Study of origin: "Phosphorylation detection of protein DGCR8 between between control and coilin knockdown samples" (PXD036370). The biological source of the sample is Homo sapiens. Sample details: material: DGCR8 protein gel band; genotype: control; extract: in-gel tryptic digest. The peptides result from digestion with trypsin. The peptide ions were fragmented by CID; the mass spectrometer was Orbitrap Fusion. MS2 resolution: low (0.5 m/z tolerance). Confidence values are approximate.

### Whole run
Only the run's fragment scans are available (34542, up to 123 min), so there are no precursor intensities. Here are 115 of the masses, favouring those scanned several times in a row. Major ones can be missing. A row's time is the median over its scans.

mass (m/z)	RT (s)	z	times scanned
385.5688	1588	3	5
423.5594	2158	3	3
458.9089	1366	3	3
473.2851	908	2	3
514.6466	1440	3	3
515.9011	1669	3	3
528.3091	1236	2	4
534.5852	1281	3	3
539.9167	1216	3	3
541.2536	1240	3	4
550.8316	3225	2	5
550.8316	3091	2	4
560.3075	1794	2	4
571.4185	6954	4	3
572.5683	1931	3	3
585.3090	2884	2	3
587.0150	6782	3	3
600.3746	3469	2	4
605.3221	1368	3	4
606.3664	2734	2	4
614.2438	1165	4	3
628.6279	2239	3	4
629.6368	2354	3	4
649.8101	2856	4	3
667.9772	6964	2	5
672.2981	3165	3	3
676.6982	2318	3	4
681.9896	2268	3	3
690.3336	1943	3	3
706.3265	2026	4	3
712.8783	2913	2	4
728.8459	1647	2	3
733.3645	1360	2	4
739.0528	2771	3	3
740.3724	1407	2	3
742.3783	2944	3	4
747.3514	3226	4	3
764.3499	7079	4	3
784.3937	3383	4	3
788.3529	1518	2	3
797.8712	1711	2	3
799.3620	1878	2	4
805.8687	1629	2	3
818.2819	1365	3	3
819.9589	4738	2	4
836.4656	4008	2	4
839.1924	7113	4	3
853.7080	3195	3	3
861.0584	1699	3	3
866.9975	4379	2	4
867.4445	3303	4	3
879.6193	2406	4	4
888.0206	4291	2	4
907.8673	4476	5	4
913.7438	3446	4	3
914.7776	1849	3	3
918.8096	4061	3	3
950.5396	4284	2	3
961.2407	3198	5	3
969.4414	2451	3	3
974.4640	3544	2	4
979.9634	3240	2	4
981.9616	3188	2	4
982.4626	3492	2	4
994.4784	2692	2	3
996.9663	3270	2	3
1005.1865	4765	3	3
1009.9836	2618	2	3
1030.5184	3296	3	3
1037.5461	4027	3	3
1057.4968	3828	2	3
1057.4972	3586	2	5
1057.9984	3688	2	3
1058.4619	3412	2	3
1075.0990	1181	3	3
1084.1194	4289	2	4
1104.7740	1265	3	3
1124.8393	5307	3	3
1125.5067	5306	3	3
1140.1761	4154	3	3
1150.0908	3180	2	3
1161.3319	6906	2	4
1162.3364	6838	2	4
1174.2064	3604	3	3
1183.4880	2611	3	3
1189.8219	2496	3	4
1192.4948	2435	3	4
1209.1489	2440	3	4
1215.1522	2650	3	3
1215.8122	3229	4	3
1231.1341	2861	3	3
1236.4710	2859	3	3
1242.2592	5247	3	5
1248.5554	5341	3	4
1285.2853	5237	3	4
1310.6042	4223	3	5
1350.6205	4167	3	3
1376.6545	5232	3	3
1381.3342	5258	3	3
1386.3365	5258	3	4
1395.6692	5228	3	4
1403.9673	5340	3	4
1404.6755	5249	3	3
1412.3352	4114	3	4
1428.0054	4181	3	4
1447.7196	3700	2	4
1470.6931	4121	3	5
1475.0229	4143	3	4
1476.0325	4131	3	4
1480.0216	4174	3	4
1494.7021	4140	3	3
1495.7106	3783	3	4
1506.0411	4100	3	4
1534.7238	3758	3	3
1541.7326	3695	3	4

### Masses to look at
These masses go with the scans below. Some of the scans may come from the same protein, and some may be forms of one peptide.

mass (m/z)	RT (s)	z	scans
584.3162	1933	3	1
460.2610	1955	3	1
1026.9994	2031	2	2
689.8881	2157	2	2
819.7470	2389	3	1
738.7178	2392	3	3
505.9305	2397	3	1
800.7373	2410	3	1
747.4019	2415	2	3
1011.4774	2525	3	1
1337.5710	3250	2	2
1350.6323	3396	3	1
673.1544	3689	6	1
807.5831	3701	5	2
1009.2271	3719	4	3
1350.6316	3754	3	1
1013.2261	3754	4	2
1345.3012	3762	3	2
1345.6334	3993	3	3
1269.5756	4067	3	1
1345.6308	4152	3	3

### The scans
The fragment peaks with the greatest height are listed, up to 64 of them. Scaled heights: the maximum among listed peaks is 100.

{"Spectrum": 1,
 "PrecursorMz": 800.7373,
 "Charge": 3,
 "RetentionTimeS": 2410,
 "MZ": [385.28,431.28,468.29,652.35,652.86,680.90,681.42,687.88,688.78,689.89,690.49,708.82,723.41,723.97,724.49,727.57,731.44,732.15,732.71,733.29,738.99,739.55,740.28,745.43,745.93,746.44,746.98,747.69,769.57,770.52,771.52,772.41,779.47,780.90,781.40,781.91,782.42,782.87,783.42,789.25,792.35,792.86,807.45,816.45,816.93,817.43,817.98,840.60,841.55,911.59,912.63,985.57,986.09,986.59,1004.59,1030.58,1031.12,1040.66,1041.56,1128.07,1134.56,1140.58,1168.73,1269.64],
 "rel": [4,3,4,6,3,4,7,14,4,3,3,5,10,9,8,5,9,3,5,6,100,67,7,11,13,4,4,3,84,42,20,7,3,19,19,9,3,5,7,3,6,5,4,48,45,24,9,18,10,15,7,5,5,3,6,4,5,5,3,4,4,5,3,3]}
Rank 1: ADPGPPDEKDPLGAEAAPGALGQVK
Certainty: 0.90
Peaks accounted for:
- y4, 431.28
- y8, 769.57
- y9, 840.60
- y10, 911.59
- y11, 1040.66
- y13, 1168.73
- y16++, 747.69
- y21++, 1030.58
- y23+++, 738.99
- b8, 779.47
- b15++, 745.43
- b16++, 780.90
- b17++, 816.45
- b21++, 985.57
- b10-H2O, 1004.59
- y8 isotope, 770.52
- y9 isotope, 841.55
- y10 isotope, 912.63
- y11 isotope, 1041.56

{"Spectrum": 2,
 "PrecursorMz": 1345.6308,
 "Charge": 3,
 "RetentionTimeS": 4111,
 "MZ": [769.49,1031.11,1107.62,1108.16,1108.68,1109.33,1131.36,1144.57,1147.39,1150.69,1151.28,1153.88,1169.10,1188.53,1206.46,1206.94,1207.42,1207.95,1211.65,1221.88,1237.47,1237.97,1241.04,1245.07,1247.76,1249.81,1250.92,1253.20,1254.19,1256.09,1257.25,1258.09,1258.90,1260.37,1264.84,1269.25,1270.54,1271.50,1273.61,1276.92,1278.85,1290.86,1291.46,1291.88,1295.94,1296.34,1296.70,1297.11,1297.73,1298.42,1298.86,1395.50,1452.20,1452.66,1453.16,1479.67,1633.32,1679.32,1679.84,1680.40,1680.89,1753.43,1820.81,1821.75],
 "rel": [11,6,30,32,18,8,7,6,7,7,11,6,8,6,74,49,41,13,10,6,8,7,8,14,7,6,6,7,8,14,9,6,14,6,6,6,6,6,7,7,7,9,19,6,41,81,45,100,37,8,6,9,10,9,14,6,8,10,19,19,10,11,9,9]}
Rank 1: unknown

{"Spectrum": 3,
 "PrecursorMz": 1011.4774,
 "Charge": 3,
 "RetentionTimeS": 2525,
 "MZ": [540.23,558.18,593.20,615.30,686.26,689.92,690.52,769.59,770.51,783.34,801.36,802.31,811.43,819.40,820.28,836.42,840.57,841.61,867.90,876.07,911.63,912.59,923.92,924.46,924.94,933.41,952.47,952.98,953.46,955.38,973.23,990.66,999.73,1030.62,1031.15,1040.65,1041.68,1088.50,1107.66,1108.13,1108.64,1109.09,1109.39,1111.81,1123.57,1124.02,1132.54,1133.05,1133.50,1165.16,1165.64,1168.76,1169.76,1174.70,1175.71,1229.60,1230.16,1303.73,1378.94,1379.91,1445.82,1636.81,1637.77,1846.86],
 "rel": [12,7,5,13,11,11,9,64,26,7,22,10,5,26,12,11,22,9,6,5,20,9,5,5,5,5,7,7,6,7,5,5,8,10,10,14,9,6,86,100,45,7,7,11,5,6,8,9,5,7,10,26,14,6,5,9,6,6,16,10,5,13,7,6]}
Against scan 1, the neutral mass is about 632.22 Da heavier. Recurring here: that scan's y8, y9, y10, y11, y13 and y21++. Moved by the same mass, divided by the ion's charge: scan 1's b17++ to 1132.54 (b23++ here).
Rank 1: EPDSM(ox)GADPGPPDEKDPLGAEAAPGALGQVK
Certainty: 0.95
Could also be: EP(ox)DSMGADPGPPDEKDPLGAEAAPGALGQVK 0.05
Peaks accounted for under the best match:
- y8, 769.59
- y9, 840.57
- y10, 911.63
- y11, 1040.65
- y12, 1111.81
- y13, 1168.76
- y15, 1378.94
- y15++, 689.92
- y17++, 811.43
- y18++, 876.07
- y21++, 1030.62
- y23++, 1107.66
- y24++, 1165.16
- y26++, 1229.60
- b8, 819.40
- b23++, 1132.54
- y20-H2O++, 973.23
- b6-H2O, 615.30
- b7-H2O, 686.26
- b8-H2O, 801.36
- b10-H2O, 955.38
- b16-H2O, 1636.81
- b18-H2O, 1846.86
- b19-H2O++, 952.47
- b23-H2O++, 1123.57
- b8-H2O isotope, 802.31
- b8 isotope, 820.28
- y9 isotope, 841.61
- y10 isotope, 912.59
- y11 isotope, 1041.68
- y13 isotope, 1169.76
- y15 isotope, 1379.91

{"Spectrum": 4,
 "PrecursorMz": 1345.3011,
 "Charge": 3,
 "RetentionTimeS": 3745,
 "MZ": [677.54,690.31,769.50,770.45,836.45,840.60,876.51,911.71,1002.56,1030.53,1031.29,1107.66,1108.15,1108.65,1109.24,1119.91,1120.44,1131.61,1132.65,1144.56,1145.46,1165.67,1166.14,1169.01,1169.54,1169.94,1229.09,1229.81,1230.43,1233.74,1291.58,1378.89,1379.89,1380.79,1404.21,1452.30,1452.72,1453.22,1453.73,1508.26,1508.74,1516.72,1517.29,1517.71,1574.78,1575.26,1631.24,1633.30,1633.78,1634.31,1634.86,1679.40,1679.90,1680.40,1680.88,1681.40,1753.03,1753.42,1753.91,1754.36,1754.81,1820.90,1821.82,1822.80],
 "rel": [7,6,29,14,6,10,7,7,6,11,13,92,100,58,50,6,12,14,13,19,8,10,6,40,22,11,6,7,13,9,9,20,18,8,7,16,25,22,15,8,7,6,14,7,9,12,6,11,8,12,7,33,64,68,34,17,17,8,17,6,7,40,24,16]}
Compared with scan 3, the neutral mass is about 1001.47 Da heavier. The peaks in common include scan 3's y8, y9, y10, y15, y21++ and y23++. Moved by the same mass, divided by the ion's charge: that scan's b8 to 1820.90 (b17 here), b23++ to 1633.30 (b32++ here).
Rank 1: SAELEFPLDEPDSM(ox)GADPGPPDEKDPLGAEAAPGALGQVK
Certainty: 0.90
Peaks accounted for:
- y8, 769.50
- y9, 840.60
- y10, 911.71
- y15, 1378.89
- y21++, 1030.53
- y23++, 1107.66
- y26++, 1229.09
- y30++, 1452.30
- y31++, 1516.72
- y34++, 1679.40
- y35++, 1753.03
- y35+++, 1169.01
- b6, 677.54
- b9, 1002.56
- b10, 1131.61
- b17, 1820.90
- b32++, 1633.30
- b28-H2O++, 1453.22
- y8 isotope, 770.45
- b10 isotope, 1132.65
- y15 isotope, 1379.89
- b17 isotope, 1821.82

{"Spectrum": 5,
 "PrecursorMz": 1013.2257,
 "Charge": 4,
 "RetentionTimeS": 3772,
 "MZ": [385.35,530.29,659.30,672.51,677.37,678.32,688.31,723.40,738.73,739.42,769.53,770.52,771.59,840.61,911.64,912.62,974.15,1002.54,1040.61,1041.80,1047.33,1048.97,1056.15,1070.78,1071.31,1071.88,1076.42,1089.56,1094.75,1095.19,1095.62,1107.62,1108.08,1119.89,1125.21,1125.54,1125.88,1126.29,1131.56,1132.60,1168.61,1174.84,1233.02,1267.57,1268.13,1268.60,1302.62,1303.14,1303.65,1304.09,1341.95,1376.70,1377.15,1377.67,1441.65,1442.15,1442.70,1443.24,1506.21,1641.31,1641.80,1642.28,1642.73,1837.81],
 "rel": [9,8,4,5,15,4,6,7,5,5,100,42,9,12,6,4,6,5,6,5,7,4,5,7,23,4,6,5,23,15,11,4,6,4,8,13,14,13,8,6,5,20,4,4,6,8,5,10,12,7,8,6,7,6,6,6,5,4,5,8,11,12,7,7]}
Rank 1: unidentified

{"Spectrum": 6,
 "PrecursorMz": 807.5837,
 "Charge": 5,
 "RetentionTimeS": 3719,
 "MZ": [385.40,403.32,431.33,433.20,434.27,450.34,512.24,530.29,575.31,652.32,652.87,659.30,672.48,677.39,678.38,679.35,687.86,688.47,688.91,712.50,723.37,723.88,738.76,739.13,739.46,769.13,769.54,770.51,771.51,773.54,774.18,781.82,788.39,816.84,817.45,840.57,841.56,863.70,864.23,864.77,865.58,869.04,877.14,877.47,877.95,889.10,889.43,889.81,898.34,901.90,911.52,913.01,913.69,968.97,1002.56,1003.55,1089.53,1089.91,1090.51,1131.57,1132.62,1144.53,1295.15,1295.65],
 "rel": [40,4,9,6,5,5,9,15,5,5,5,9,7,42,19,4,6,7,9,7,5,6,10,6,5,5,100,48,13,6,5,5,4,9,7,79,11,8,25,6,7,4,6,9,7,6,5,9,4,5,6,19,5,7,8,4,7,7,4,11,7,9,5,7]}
The same neutral mass as scan 4, in a different charge state and at about the same time. The peaks in common include that scan's b6, b9, b10, y8, y9 and y10.
Rank 1: SAELEFPLDEPDSM(ox)GADPGPPDEKDPLGAEAAPGALGQVK
Certainty: 0.85
Peaks accounted for:
- y4, 431.33
- y7, 672.48
- y8, 769.54
- y8++, 385.40
- y9, 840.57
- y10, 911.52
- b5, 530.29
- b6, 677.39
- b9, 1002.56
- b10, 1131.57
- b5-H2O, 512.24
- b6-H2O, 659.30
- b6 isotope, 678.38
- y8 isotope, 770.51
- y9 isotope, 841.56
- b9 isotope, 1003.55
- b10 isotope, 1132.62

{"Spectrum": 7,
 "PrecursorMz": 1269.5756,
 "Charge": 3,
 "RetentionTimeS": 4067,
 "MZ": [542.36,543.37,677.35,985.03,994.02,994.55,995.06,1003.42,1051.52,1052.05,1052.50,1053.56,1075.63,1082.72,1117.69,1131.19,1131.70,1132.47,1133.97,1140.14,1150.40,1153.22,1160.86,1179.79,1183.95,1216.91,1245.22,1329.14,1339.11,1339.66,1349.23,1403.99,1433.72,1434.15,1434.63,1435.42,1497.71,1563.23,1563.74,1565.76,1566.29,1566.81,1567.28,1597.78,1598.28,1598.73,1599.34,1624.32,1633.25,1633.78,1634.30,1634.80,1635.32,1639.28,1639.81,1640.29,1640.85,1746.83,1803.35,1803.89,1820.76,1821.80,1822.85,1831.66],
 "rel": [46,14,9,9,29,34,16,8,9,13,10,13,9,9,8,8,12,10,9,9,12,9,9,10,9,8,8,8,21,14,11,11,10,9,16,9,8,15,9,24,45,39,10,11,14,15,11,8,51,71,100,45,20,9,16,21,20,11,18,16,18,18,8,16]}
Relative to scan 4, this peptide measures about 227.18 Da lighter. The peaks in common include scan 4's b6, b10, b17 and b32++. Moved by the same mass, divided by the ion's charge: that scan's y8 to 542.36 (y6 here), y23++ to 994.02 (y21++ here), y34++ to 1565.76 (y32++ here), y35++ to 1639.28 (y33++ here).
Rank 1: SAELEFPLDEPDSM(ox)GADPGPPDEKDPLGAEAAPGALGQ
Certainty: 0.85
Could also be: SAELEFPLDEP(ox)DSMGADPGPPDEKDPLGAEAAPGALGQ 0.05
Peaks accounted for under the best match:
- y6, 542.36
- y21++, 994.02
- y22++, 1051.52
- y32++, 1565.76
- y33++, 1639.28
- b6, 677.35
- b10, 1131.70
- b17, 1820.76
- b27++, 1433.72
- b29++, 1497.71
- b31++, 1597.78
- b32++, 1633.25
- b32-H2O++, 1624.32
- y6 isotope, 543.37
- b17 isotope, 1821.80

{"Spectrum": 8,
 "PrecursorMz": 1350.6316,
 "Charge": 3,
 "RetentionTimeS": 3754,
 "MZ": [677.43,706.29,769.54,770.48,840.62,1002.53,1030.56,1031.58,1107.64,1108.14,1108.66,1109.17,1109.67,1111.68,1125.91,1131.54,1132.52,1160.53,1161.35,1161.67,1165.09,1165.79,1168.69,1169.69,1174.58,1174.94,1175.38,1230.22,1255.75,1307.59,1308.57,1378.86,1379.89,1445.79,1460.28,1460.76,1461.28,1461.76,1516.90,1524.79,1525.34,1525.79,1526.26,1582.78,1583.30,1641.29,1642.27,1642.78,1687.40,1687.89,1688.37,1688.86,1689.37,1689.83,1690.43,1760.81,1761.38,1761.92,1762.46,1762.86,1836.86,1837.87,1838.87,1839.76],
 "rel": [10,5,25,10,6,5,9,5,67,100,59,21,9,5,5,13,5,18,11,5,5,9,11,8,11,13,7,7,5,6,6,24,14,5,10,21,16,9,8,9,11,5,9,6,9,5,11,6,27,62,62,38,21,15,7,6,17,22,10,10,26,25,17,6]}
Rank 1: SAELEFPLDEPDSM(diox)GADPGPPDEKDPLGAEAAPGALGQVK
Certainty: 0.35
Peaks accounted for:
- y8, 769.54
- y9, 840.62
- y12, 1111.68
- y13, 1168.69
- y15, 1378.86
- y21++, 1030.56
- y23++, 1107.64
- y24++, 1165.09
- y30++, 1460.28
- y31++, 1524.79
- y34++, 1687.40
- y35++, 1760.81
- y35+++, 1174.58
- b6, 677.43
- b9, 1002.53
- b10, 1131.54
- b17, 1836.86
- b32++, 1641.29
- b28-H2O++, 1461.28
- y8 isotope, 770.48
- b10 isotope, 1132.52
- y13 isotope, 1169.69
- y15 isotope, 1379.89
- b17 isotope, 1837.87

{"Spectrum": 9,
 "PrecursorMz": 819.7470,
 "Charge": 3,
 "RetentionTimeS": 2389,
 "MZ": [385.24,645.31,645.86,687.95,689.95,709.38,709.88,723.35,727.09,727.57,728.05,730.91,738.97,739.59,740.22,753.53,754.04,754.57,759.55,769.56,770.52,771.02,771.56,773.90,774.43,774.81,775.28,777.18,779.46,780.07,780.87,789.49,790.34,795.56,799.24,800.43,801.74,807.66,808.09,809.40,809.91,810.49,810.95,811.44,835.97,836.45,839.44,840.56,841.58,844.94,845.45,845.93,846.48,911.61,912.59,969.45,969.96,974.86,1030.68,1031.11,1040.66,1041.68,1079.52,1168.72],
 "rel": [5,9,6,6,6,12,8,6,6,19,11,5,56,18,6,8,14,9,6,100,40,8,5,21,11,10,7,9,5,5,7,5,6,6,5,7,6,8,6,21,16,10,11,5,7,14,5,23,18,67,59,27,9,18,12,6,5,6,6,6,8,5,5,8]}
Relative to scan 1, the neutral mass is about 57.03 Da heavier. The peaks in common include scan 1's y8, y9, y10, y11, y13, y21++ and y23+++. Shifted by that mass, divided by the ion's charge: that scan's b8 to 836.45 (b9 here), b15++ to 773.90 (b16++ here), b16++ to 809.40 (b17++ here), b17++ to 844.94 (b18++ here).
Rank 1: GADPGPPDEKDPLGAEAAPGALGQVK
Certainty: 0.90
Peaks accounted for:
- y8, 769.56
- y9, 840.56
- y10, 911.61
- y11, 1040.66
- y13, 1168.72
- y15++, 689.95
- y21++, 1030.68
- y23+++, 738.97
- y24+++, 777.18
- b9, 836.45
- b11, 1079.52
- b13++, 645.31
- b15++, 709.38
- b16++, 773.90
- b17++, 809.40
- b18++, 844.94
- y8 isotope, 770.52
- y10 isotope, 912.59
- y11 isotope, 1041.68

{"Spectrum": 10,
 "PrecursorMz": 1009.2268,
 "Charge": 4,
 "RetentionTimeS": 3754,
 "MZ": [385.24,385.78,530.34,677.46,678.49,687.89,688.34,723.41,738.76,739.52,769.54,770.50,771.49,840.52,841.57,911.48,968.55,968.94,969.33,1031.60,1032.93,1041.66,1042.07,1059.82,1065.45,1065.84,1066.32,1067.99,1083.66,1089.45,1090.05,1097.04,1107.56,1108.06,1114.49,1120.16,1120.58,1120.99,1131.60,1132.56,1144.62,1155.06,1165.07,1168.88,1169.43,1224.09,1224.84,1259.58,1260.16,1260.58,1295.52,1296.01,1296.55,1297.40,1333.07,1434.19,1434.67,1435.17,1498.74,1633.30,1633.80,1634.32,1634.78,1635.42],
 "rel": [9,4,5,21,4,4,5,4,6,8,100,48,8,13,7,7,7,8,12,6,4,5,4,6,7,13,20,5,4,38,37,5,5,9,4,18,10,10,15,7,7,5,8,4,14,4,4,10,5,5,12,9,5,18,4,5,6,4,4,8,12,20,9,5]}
Same neutral mass as scan 4, in a different charge state and at about the same time. Shared peaks include that scan's b6, b10, b32++, y8, y9 and y23++.
Rank 1: SAELEFPLDEPDSM(ox)GADPGPPDEKDPLGAEAAPGALGQVK
Certainty: 0.90
Peaks accounted for:
- y8, 769.54
- y8++, 385.24
- y9, 840.52
- y23++, 1108.06
- y24++, 1165.07
- y30+++, 968.94
- y34+++, 1120.16
- b5, 530.34
- b6, 677.46
- b10, 1131.60
- b32++, 1633.30
- b6 isotope, 678.49
- y8 isotope, 770.50
- y9 isotope, 841.57
- b10 isotope, 1132.56

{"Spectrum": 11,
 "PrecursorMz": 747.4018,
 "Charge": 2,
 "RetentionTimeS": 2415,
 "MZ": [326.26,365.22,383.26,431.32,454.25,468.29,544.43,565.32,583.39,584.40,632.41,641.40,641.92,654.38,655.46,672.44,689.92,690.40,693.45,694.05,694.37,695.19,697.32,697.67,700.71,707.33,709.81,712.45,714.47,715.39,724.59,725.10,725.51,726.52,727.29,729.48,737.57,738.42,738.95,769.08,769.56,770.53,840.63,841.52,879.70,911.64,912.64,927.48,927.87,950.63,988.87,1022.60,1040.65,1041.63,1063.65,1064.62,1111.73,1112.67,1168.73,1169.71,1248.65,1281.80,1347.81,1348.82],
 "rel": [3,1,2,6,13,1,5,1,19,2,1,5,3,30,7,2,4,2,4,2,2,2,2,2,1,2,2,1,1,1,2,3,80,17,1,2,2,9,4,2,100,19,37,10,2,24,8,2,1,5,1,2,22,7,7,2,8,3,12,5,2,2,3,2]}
Relative to scan 1, this peptide measures about 906.40 Da lighter. Recurring here: scan 1's y4, y8, y9, y10, y11 and y13.
Rank 1: DPLGAEAAPGALGQVK
Certainty: 0.99
Peaks accounted for:
- y4, 431.32
- y5, 544.43
- y7, 672.44
- y8, 769.56
- y9, 840.63
- y10, 911.64
- y11, 1040.65
- y12, 1111.73
- y13, 1168.73
- y14++, 641.40
- y15++, 689.92
- b3, 326.26
- b4, 383.26
- b5, 454.25
- b6, 583.39
- b7, 654.38
- b8, 725.51
- b10, 879.70
- b11, 950.63
- b12, 1063.65
- b15, 1347.81
- prec-H2O++, 738.42
- b6 isotope, 584.40
- b8 isotope, 726.52
- y8 isotope, 770.53
- y9 isotope, 841.52
- y10 isotope, 912.64
- y11 isotope, 1041.63
- b12 isotope, 1064.62
- y12 isotope, 1112.67
- y13 isotope, 1169.71
- b15 isotope, 1348.82

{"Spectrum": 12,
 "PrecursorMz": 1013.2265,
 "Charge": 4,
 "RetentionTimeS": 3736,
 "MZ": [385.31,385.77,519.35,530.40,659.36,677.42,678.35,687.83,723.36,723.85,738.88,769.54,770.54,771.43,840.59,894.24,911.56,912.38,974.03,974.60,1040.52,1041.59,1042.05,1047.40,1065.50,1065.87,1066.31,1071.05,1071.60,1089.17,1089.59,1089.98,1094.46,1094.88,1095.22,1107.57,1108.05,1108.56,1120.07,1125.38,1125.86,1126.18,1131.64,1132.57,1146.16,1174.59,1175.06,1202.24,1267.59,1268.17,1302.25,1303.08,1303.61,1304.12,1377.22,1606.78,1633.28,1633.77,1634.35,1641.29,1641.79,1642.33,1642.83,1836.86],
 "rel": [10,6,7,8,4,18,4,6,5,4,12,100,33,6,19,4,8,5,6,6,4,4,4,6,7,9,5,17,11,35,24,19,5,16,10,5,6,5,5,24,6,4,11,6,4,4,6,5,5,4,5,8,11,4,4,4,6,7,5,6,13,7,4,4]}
Rank 1: SAELEFPLDEP(ox)DSM(ox)GADPGPPDEKDPLGAEAAPGALGQVK
Certainty: 0.15
Could also be: SAELEFPLDEPDSM(ox)GADP(ox)GPPDEKDPLGAEAAPGALGQVK 0.10
Peaks accounted for under the best match:
- y8, 769.54
- y8++, 385.31
- y9, 840.59
- y10, 911.56
- y11, 1040.52
- y23++, 1107.57
- y23+++, 738.88
- y34+++, 1125.38
- b5, 530.40
- b6, 677.42
- b10, 1131.64
- b17, 1836.86
- b32++, 1641.29
- b6-H2O, 659.36
- a9, 974.60
- b6 isotope, 678.35
- y8 isotope, 770.54
- y10 isotope, 912.38
- b10 isotope, 1132.57

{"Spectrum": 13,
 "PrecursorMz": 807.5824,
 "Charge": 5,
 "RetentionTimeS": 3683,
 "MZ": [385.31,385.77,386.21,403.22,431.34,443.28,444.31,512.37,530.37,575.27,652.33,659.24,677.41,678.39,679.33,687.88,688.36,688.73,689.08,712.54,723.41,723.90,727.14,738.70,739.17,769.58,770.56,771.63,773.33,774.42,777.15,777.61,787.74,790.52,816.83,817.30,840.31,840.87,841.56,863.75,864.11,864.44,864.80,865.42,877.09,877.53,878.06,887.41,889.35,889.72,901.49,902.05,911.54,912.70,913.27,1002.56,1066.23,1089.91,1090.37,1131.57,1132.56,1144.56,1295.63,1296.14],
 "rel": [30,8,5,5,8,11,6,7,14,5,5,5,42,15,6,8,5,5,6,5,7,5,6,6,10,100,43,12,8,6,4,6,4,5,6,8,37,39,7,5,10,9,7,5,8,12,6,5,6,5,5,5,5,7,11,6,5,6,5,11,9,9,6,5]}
The same neutral mass as scan 10, at another charge. Recurring here: that scan's b5, b6, b10, y8 and y8++.
Rank 1: SAELEFPLDEPDSM(ox)GADPGPPDEKDPLGAEAAPGALGQVK
Certainty: 0.85
Peaks accounted for:
- y4, 431.34
- y8, 769.58
- y8++, 385.31
- y10, 911.54
- y23+++, 739.17
- b5, 530.37
- b6, 677.41
- b9, 1002.56
- b10, 1131.57
- b5-H2O, 512.37
- b6 isotope, 678.39
- y8 isotope, 770.56
- b10 isotope, 1132.56

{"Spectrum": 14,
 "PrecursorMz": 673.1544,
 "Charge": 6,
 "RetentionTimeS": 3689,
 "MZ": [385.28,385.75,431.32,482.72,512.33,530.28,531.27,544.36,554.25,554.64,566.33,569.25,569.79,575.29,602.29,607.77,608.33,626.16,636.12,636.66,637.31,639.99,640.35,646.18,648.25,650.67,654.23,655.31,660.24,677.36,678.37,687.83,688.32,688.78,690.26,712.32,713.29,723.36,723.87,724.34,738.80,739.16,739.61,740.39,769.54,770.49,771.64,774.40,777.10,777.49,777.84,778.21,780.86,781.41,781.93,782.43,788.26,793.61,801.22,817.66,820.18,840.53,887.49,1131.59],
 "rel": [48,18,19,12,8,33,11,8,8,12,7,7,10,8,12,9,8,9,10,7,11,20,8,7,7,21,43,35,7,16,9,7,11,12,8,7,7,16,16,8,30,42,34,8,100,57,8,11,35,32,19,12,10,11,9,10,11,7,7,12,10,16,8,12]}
Same neutral mass as scan 6, in a different charge state and at about the same time. Recurring here: that scan's b5, b6, b10, y4, y8, y8++ and y9.
Rank 1: SAELEFPLDEPDSM(ox)GADPGPPDEKDPLGAEAAPGALGQVK
Certainty: 0.85
Peaks accounted for:
- y4, 431.32
- y5, 544.36
- y8, 769.54
- y8++, 385.28
- y9, 840.53
- y23+++, 739.16
- y24+++, 777.10
- b5, 530.28
- b6, 677.36
- b7, 774.40
- b8, 887.49
- b10, 1131.59
- b10++, 566.33
- b5 isotope, 531.27
- b6 isotope, 678.37
- y8 isotope, 770.49

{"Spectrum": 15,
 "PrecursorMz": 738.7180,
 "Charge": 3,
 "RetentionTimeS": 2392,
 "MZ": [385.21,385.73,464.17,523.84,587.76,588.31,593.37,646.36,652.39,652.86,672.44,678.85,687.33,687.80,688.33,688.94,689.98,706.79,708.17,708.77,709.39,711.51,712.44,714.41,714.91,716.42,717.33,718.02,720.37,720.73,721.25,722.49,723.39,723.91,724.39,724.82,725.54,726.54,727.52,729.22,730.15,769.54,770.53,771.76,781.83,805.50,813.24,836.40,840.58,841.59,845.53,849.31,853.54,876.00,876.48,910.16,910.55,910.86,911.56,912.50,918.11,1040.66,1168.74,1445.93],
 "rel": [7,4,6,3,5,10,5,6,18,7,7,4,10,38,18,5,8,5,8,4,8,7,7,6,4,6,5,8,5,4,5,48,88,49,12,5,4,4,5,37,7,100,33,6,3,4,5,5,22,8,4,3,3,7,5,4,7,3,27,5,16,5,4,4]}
Against scan 1, the neutral mass is about 186.06 Da lighter. Shared peaks include scan 1's y8, y9, y10, y11 and y13. Moved by the same mass, divided by the ion's charge: scan 1's b8 to 593.37 (b6 here), b15++ to 652.39 (b13++ here), b16++ to 688.33 (b14++ here), b17++ to 723.39 (b15++ here).
Rank 1: PGPPDEKDPLGAEAAPGALGQVK
Certainty: 0.90
Peaks accounted for:
- y7, 672.44
- y8, 769.54
- y9, 840.58
- y10, 911.56
- y11, 1040.66
- y13, 1168.74
- y15++, 689.98
- y18++, 876.00
- b5, 464.17
- b6, 593.37
- b8, 836.40
- b10++, 523.84
- b12++, 587.76
- b13++, 652.39
- b14++, 688.33
- b15, 1445.93
- b15++, 723.39
- y8 isotope, 770.53
- y9 isotope, 841.59
- y10 isotope, 912.50

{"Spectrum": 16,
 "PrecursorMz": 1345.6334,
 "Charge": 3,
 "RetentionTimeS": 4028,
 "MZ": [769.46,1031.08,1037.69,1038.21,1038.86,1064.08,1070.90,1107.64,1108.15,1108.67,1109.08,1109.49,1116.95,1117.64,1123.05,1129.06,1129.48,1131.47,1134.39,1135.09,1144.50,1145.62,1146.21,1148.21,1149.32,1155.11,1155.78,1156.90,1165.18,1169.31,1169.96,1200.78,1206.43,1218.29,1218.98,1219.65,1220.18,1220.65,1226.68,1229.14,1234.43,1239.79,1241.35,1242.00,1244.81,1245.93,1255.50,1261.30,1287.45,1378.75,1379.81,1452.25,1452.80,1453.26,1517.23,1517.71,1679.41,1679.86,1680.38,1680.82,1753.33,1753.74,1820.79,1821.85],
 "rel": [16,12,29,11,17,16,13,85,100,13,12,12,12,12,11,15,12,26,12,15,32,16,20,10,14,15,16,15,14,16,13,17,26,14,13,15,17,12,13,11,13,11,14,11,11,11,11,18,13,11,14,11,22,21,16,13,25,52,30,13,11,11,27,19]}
Rank 1: SAELEFPLDEPDSM(ox)GADPGPPDEKDPLGAEAAPGALGQVK isolated at M+1
Certainty: 0.45
Peaks accounted for:
- y8, 769.46
- y15, 1378.75
- y23++, 1107.64
- y24++, 1165.18
- y25++, 1200.78
- y26++, 1229.14
- y30++, 1452.25
- y34++, 1679.41
- b10, 1131.47
- b17, 1820.79
- b28-H2O++, 1453.26
- b17 isotope, 1821.85

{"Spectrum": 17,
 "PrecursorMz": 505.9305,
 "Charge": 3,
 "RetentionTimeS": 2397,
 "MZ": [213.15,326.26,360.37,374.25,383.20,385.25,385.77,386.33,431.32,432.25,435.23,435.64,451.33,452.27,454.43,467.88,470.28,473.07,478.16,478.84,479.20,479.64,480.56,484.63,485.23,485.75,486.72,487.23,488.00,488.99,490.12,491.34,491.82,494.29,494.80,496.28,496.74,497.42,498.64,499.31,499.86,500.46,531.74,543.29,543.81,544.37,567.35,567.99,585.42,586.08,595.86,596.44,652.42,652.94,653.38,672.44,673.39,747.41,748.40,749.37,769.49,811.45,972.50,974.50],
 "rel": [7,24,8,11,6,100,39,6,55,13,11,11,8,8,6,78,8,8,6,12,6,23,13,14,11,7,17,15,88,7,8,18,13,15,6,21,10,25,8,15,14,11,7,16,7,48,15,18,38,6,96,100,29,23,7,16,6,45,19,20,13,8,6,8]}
Against scan 11, this peptide measures about 21.98 Da heavier. Recurring here: that scan's b3, b4, b5, y4, y5, y7 and y8. Shifted by that mass, divided by the ion's charge: that scan's b8 to 747.41, b11 to 972.50, y14++ to 652.42.
Rank 1: DPLGAEAAPGALGQVK with a sodium ion in place of a proton (+21.982 Da); the site is not settled
Certainty: 0.90
Peaks accounted for:
- y3, 374.25
- y4, 431.32
- y5, 544.37
- y7, 672.44
- y8, 769.49
- y8++, 385.25
- y11++, 531.74
- y12++, 567.35
- y13++, 595.86
- y14++, 652.42
- b2, 213.15
- b3, 326.26
- b4, 383.20
- b5, 454.43
- b8, 747.41
- b10++, 451.33
- b11, 972.50
- b11++, 486.72
- b12++, 543.29
- y4 isotope, 432.25
- y7 isotope, 673.39
- b8 isotope, 748.40

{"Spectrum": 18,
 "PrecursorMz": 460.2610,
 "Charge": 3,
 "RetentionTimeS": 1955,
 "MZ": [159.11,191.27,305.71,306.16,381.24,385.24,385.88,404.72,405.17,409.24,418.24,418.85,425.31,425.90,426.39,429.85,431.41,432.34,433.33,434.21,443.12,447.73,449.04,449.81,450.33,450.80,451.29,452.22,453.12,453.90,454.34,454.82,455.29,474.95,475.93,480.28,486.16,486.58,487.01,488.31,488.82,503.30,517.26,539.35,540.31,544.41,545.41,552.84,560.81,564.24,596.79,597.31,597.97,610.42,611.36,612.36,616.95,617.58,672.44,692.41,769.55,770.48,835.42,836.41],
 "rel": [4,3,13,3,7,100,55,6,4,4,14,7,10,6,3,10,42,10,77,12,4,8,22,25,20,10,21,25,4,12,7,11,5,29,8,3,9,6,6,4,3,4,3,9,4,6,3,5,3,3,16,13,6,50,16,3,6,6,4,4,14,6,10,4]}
Compared with scan 11, this peptide measures about 115.03 Da lighter. Shared peaks include scan 11's y4, y5, y7 and y8. Moved by the same mass: scan 11's b7 to 539.35 (b6 here), b8 to 610.42 (b7 here), b11 to 835.42 (b10 here).
Rank 1: PLGAEAAPGALGQVK
Certainty: 0.90
Peaks accounted for:
- y4, 431.41
- y5, 544.41
- y7, 672.44
- y8, 769.55
- y8++, 385.24
- b6, 539.35
- b7, 610.42
- b7++, 305.71
- b10, 835.42
- b10++, 418.24
- b11++, 474.95
- b14++, 616.95
- b5-H2O, 450.33
- y4 isotope, 432.34
- b6 isotope, 540.31
- y5 isotope, 545.41
- b7 isotope, 611.36
- y8 isotope, 770.48
- b10 isotope, 836.41

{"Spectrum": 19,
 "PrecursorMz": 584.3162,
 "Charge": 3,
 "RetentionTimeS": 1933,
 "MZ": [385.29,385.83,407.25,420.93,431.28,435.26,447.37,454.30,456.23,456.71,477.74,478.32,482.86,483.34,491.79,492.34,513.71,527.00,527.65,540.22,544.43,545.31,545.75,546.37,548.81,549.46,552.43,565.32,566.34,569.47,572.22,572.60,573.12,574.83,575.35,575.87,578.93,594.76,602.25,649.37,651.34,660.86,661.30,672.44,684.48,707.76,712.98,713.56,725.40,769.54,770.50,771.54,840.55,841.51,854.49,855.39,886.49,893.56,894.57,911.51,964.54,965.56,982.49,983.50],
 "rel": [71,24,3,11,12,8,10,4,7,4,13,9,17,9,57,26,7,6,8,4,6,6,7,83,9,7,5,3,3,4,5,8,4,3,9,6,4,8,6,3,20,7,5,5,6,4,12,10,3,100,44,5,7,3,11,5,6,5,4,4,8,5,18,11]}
Against scan 11, the neutral mass is about 257.14 Da heavier. Recurring here: scan 11's y4, y5, y7 and y8. Moved by the same mass: that scan's b8 to 982.49 (b10 here).
Rank 1: EKDPLGAEAAPGALGQVK
Certainty: 0.90
Peaks accounted for:
- y4, 431.28
- y5, 544.43
- y7, 672.44
- y8, 769.54
- y8++, 385.29
- b10, 982.49
- b10++, 491.79
- b14++, 660.86
- b5-H2O, 565.32
- b10-H2O++, 482.86
- y9++ or b8++, 420.93
- b9-H2O++ or y10-H2O++, 447.37
- y8 isotope, 770.50
- b10 isotope, 983.50

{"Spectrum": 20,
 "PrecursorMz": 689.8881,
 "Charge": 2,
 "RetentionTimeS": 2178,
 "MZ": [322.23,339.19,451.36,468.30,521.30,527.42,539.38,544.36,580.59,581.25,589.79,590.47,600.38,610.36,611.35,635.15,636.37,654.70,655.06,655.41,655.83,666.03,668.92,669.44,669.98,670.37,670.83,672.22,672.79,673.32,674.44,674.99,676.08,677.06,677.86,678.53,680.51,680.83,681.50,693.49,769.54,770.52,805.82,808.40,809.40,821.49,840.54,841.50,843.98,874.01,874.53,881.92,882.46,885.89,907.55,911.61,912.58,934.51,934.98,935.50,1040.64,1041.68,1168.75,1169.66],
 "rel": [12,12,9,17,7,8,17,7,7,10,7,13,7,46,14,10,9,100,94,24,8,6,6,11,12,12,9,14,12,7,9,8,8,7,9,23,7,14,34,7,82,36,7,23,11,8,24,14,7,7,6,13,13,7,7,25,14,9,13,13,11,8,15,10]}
Same neutral mass as scan 18, at another charge, but 4 min later. The peaks in common include scan 18's b6, b7, y5 and y8.
Rank 1: PLGAEAAPGALGQVK
Certainty: 0.99
Peaks accounted for:
- y5, 544.36
- y8, 769.54
- y9, 840.54
- y10, 911.61
- y11, 1040.64
- y13, 1168.75
- b4, 339.19
- b5, 468.30
- b6, 539.38
- b7, 610.36
- y5-NH3, 527.42
- y7-NH3, 655.41
- b6-H2O, 521.30
- prec-H2O++, 680.83
- b7 isotope, 611.35
- y8 isotope, 770.52
- y9 isotope, 841.50
- y10 isotope, 912.58
- y11 isotope, 1041.68
- y13 isotope, 1169.66

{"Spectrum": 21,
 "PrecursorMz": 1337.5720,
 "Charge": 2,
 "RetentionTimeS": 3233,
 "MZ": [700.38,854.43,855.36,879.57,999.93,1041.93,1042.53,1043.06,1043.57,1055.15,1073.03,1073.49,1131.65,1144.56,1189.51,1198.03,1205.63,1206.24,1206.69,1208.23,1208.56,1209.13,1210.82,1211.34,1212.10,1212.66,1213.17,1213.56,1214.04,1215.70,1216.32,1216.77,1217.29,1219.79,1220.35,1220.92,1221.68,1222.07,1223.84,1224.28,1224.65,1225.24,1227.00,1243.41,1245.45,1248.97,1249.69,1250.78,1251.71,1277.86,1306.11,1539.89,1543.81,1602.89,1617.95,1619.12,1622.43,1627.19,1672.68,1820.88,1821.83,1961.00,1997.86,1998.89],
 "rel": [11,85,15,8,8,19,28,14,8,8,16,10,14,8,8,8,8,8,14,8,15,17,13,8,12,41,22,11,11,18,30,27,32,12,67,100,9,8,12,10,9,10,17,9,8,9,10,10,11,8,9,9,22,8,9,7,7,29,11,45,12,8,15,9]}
Relative to scan 7, the neutral mass is about 1132.58 Da lighter. Recurring here: that scan's b10 and b17. Moved by the same mass, divided by the ion's charge: that scan's y33++ to 1073.03 (y20++ here).
Rank 1: SAELEFPLDEPDSM(ox)GADPGPPDEKD
Certainty: 0.65
Peaks accounted for:
- y6, 700.38
- y8, 854.43
- y15, 1543.81
- y16, 1672.68
- y19, 1997.86
- y20++, 1073.03
- b10, 1131.65
- b17, 1820.88
- b11-H2O, 1210.82
- y8 isotope, 855.36
- b17 isotope, 1821.83
- y19 isotope, 1998.89

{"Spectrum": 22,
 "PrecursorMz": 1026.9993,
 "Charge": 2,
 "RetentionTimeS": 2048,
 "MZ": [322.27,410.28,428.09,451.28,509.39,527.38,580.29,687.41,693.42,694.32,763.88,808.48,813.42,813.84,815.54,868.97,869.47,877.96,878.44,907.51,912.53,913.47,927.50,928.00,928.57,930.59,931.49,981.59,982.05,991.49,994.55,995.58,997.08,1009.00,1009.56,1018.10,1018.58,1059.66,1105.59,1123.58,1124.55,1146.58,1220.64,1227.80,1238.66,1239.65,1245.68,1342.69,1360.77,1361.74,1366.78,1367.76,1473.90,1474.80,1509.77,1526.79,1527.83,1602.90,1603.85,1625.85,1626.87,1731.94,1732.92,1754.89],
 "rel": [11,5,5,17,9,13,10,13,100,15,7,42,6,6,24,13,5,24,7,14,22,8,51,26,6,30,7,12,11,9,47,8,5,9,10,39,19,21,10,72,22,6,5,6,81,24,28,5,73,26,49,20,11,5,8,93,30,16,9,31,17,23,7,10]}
Rank 1: AKVEVC(cam)KDESVDLEEFR
Certainty: 0.99
Peaks accounted for:
- y2, 322.27
- y3, 451.28
- y4, 580.29
- y5, 693.42
- y6, 808.48
- y7, 907.51
- y8, 994.55
- y9, 1123.58
- y10, 1238.66
- y11, 1366.78
- y12, 1526.79
- y12++, 763.88
- y13, 1625.85
- y13++, 813.42
- y14, 1754.89
- y14++, 877.96
- y15++, 927.50
- y16++, 991.49
- b5, 527.38
- b6, 687.41
- b7, 815.54
- b8, 930.59
- b9, 1059.66
- b10, 1146.58
- b11, 1245.68
- b12, 1360.77
- b13, 1473.90
- b14, 1602.90
- b15, 1731.94
- y9-H2O, 1105.59
- y10-H2O, 1220.64
- y12-NH3, 1509.77
- y14-H2O++, 868.97
- b4-H2O, 410.28
- b5-H2O, 509.39
- b8-H2O, 912.53
- b11-H2O, 1227.80
- b12-H2O, 1342.69
- prec-H2O++, 1018.10
- y5 isotope, 694.32
- b8-H2O isotope, 913.47
- b8 isotope, 931.49
- y8 isotope, 995.58
- y9 isotope, 1124.55
- y10 isotope, 1239.65
- b12 isotope, 1361.74
- y11 isotope, 1367.76
- b13 isotope, 1474.80
- y12 isotope, 1527.83
- b14 isotope, 1603.85
- y13 isotope, 1626.87
- b15 isotope, 1732.92

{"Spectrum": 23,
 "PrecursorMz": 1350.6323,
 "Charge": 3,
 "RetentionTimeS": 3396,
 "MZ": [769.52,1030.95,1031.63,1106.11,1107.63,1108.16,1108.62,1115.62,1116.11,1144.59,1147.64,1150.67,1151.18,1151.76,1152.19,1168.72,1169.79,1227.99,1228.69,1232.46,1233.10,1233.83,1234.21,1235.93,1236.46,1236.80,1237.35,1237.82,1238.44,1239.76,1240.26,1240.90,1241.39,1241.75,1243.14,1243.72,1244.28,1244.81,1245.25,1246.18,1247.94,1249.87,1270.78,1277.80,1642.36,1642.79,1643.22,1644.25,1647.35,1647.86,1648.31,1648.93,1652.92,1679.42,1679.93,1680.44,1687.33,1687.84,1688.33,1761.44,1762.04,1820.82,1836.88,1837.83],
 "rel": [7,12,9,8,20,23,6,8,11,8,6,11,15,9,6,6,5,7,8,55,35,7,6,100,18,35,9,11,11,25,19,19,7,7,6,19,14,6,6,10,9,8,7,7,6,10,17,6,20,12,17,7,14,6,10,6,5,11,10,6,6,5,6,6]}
Rank 1: SAELEFPLDEPDSM(ox)GADP(ox)GPPDEKDPLGAEAAPGALGQVK
Certainty: 0.25
Could also be: SAELEFP(ox)LDEPDSM(ox)GADPGPPDEKDPLGAEAAPGALGQVK 0.05
Peaks accounted for under the best match:
- y8, 769.52
- y13, 1168.72
- y21++, 1030.95
- y23++, 1115.62
- y34++, 1687.33
- b17, 1820.82
- b22++ or y13-H2O, 1150.67
- y13 isotope, 1169.79

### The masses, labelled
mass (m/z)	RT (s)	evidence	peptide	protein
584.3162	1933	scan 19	EKDPLGAEAAPGALGQVK	DGCR8
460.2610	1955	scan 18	PLGAEAAPGALGQVK	DGCR8
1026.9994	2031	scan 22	AKVEVC(cam)KDESVDLEEFR	DGCR8
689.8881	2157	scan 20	PLGAEAAPGALGQVK	DGCR8
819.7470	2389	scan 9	GADPGPPDEKDPLGAEAAPGALGQVK	DGCR8
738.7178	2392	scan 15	PGPPDEKDPLGAEAAPGALGQVK	DGCR8
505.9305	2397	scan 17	DPLGAEAAPGALGQVK, carrying a sodium ion in place of a proton (+21.982 Da) at an undetermined site	DGCR8
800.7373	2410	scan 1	ADPGPPDEKDPLGAEAAPGALGQVK	DGCR8
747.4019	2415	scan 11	DPLGAEAAPGALGQVK	DGCR8
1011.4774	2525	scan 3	EPDSM(ox)GADPGPPDEKDPLGAEAAPGALGQVK (site uncertain)	DGCR8
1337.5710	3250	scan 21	SAELEFPLDEPDSM(ox)GADPGPPDEKD (uncertain)	DGCR8, if the peptide is right
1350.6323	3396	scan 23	SAELEFPLDEPDSM(ox)GADP(ox)GPPDEKDPLGAEAAPGALGQVK (only a guess)	DGCR8, if the peptide is right
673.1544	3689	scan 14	SAELEFPLDEPDSM(ox)GADPGPPDEKDPLGAEAAPGALGQVK	DGCR8
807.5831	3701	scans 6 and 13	SAELEFPLDEPDSM(ox)GADPGPPDEKDPLGAEAAPGALGQVK	DGCR8
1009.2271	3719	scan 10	SAELEFPLDEPDSM(ox)GADPGPPDEKDPLGAEAAPGALGQVK	DGCR8
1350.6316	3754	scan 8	SAELEFPLDEPDSM(diox)GADPGPPDEKDPLGAEAAPGALGQVK (only a guess)	DGCR8, if the peptide is right
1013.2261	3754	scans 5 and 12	SAELEFPLDEP(ox)DSM(ox)GADPGPPDEKDPLGAEAAPGALGQVK (only a guess)	DGCR8, if the peptide is right
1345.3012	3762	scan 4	SAELEFPLDEPDSM(ox)GADPGPPDEKDPLGAEAAPGALGQVK	DGCR8
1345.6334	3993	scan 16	SAELEFPLDEPDSM(ox)GADPGPPDEKDPLGAEAAPGALGQVK isolated at M+1 (only a guess)	DGCR8, if the peptide is right
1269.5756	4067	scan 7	SAELEFPLDEPDSM(ox)GADPGPPDEKDPLGAEAAPGALGQ (site uncertain)	DGCR8
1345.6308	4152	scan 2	no label	-

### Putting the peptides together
- Scans 1, 3, 4, 6, 7, 9, 10, 11, 13, 14, 15, 17, 18, 19, 20 and 22: 10 peptides of Microprocessor complex subunit DGCR8 (DGCR8, Q8WYQ5). These scans cover residues 385-441 of its 773 residues. Scans 8, 12, 16, 21 and 23 may belong here too.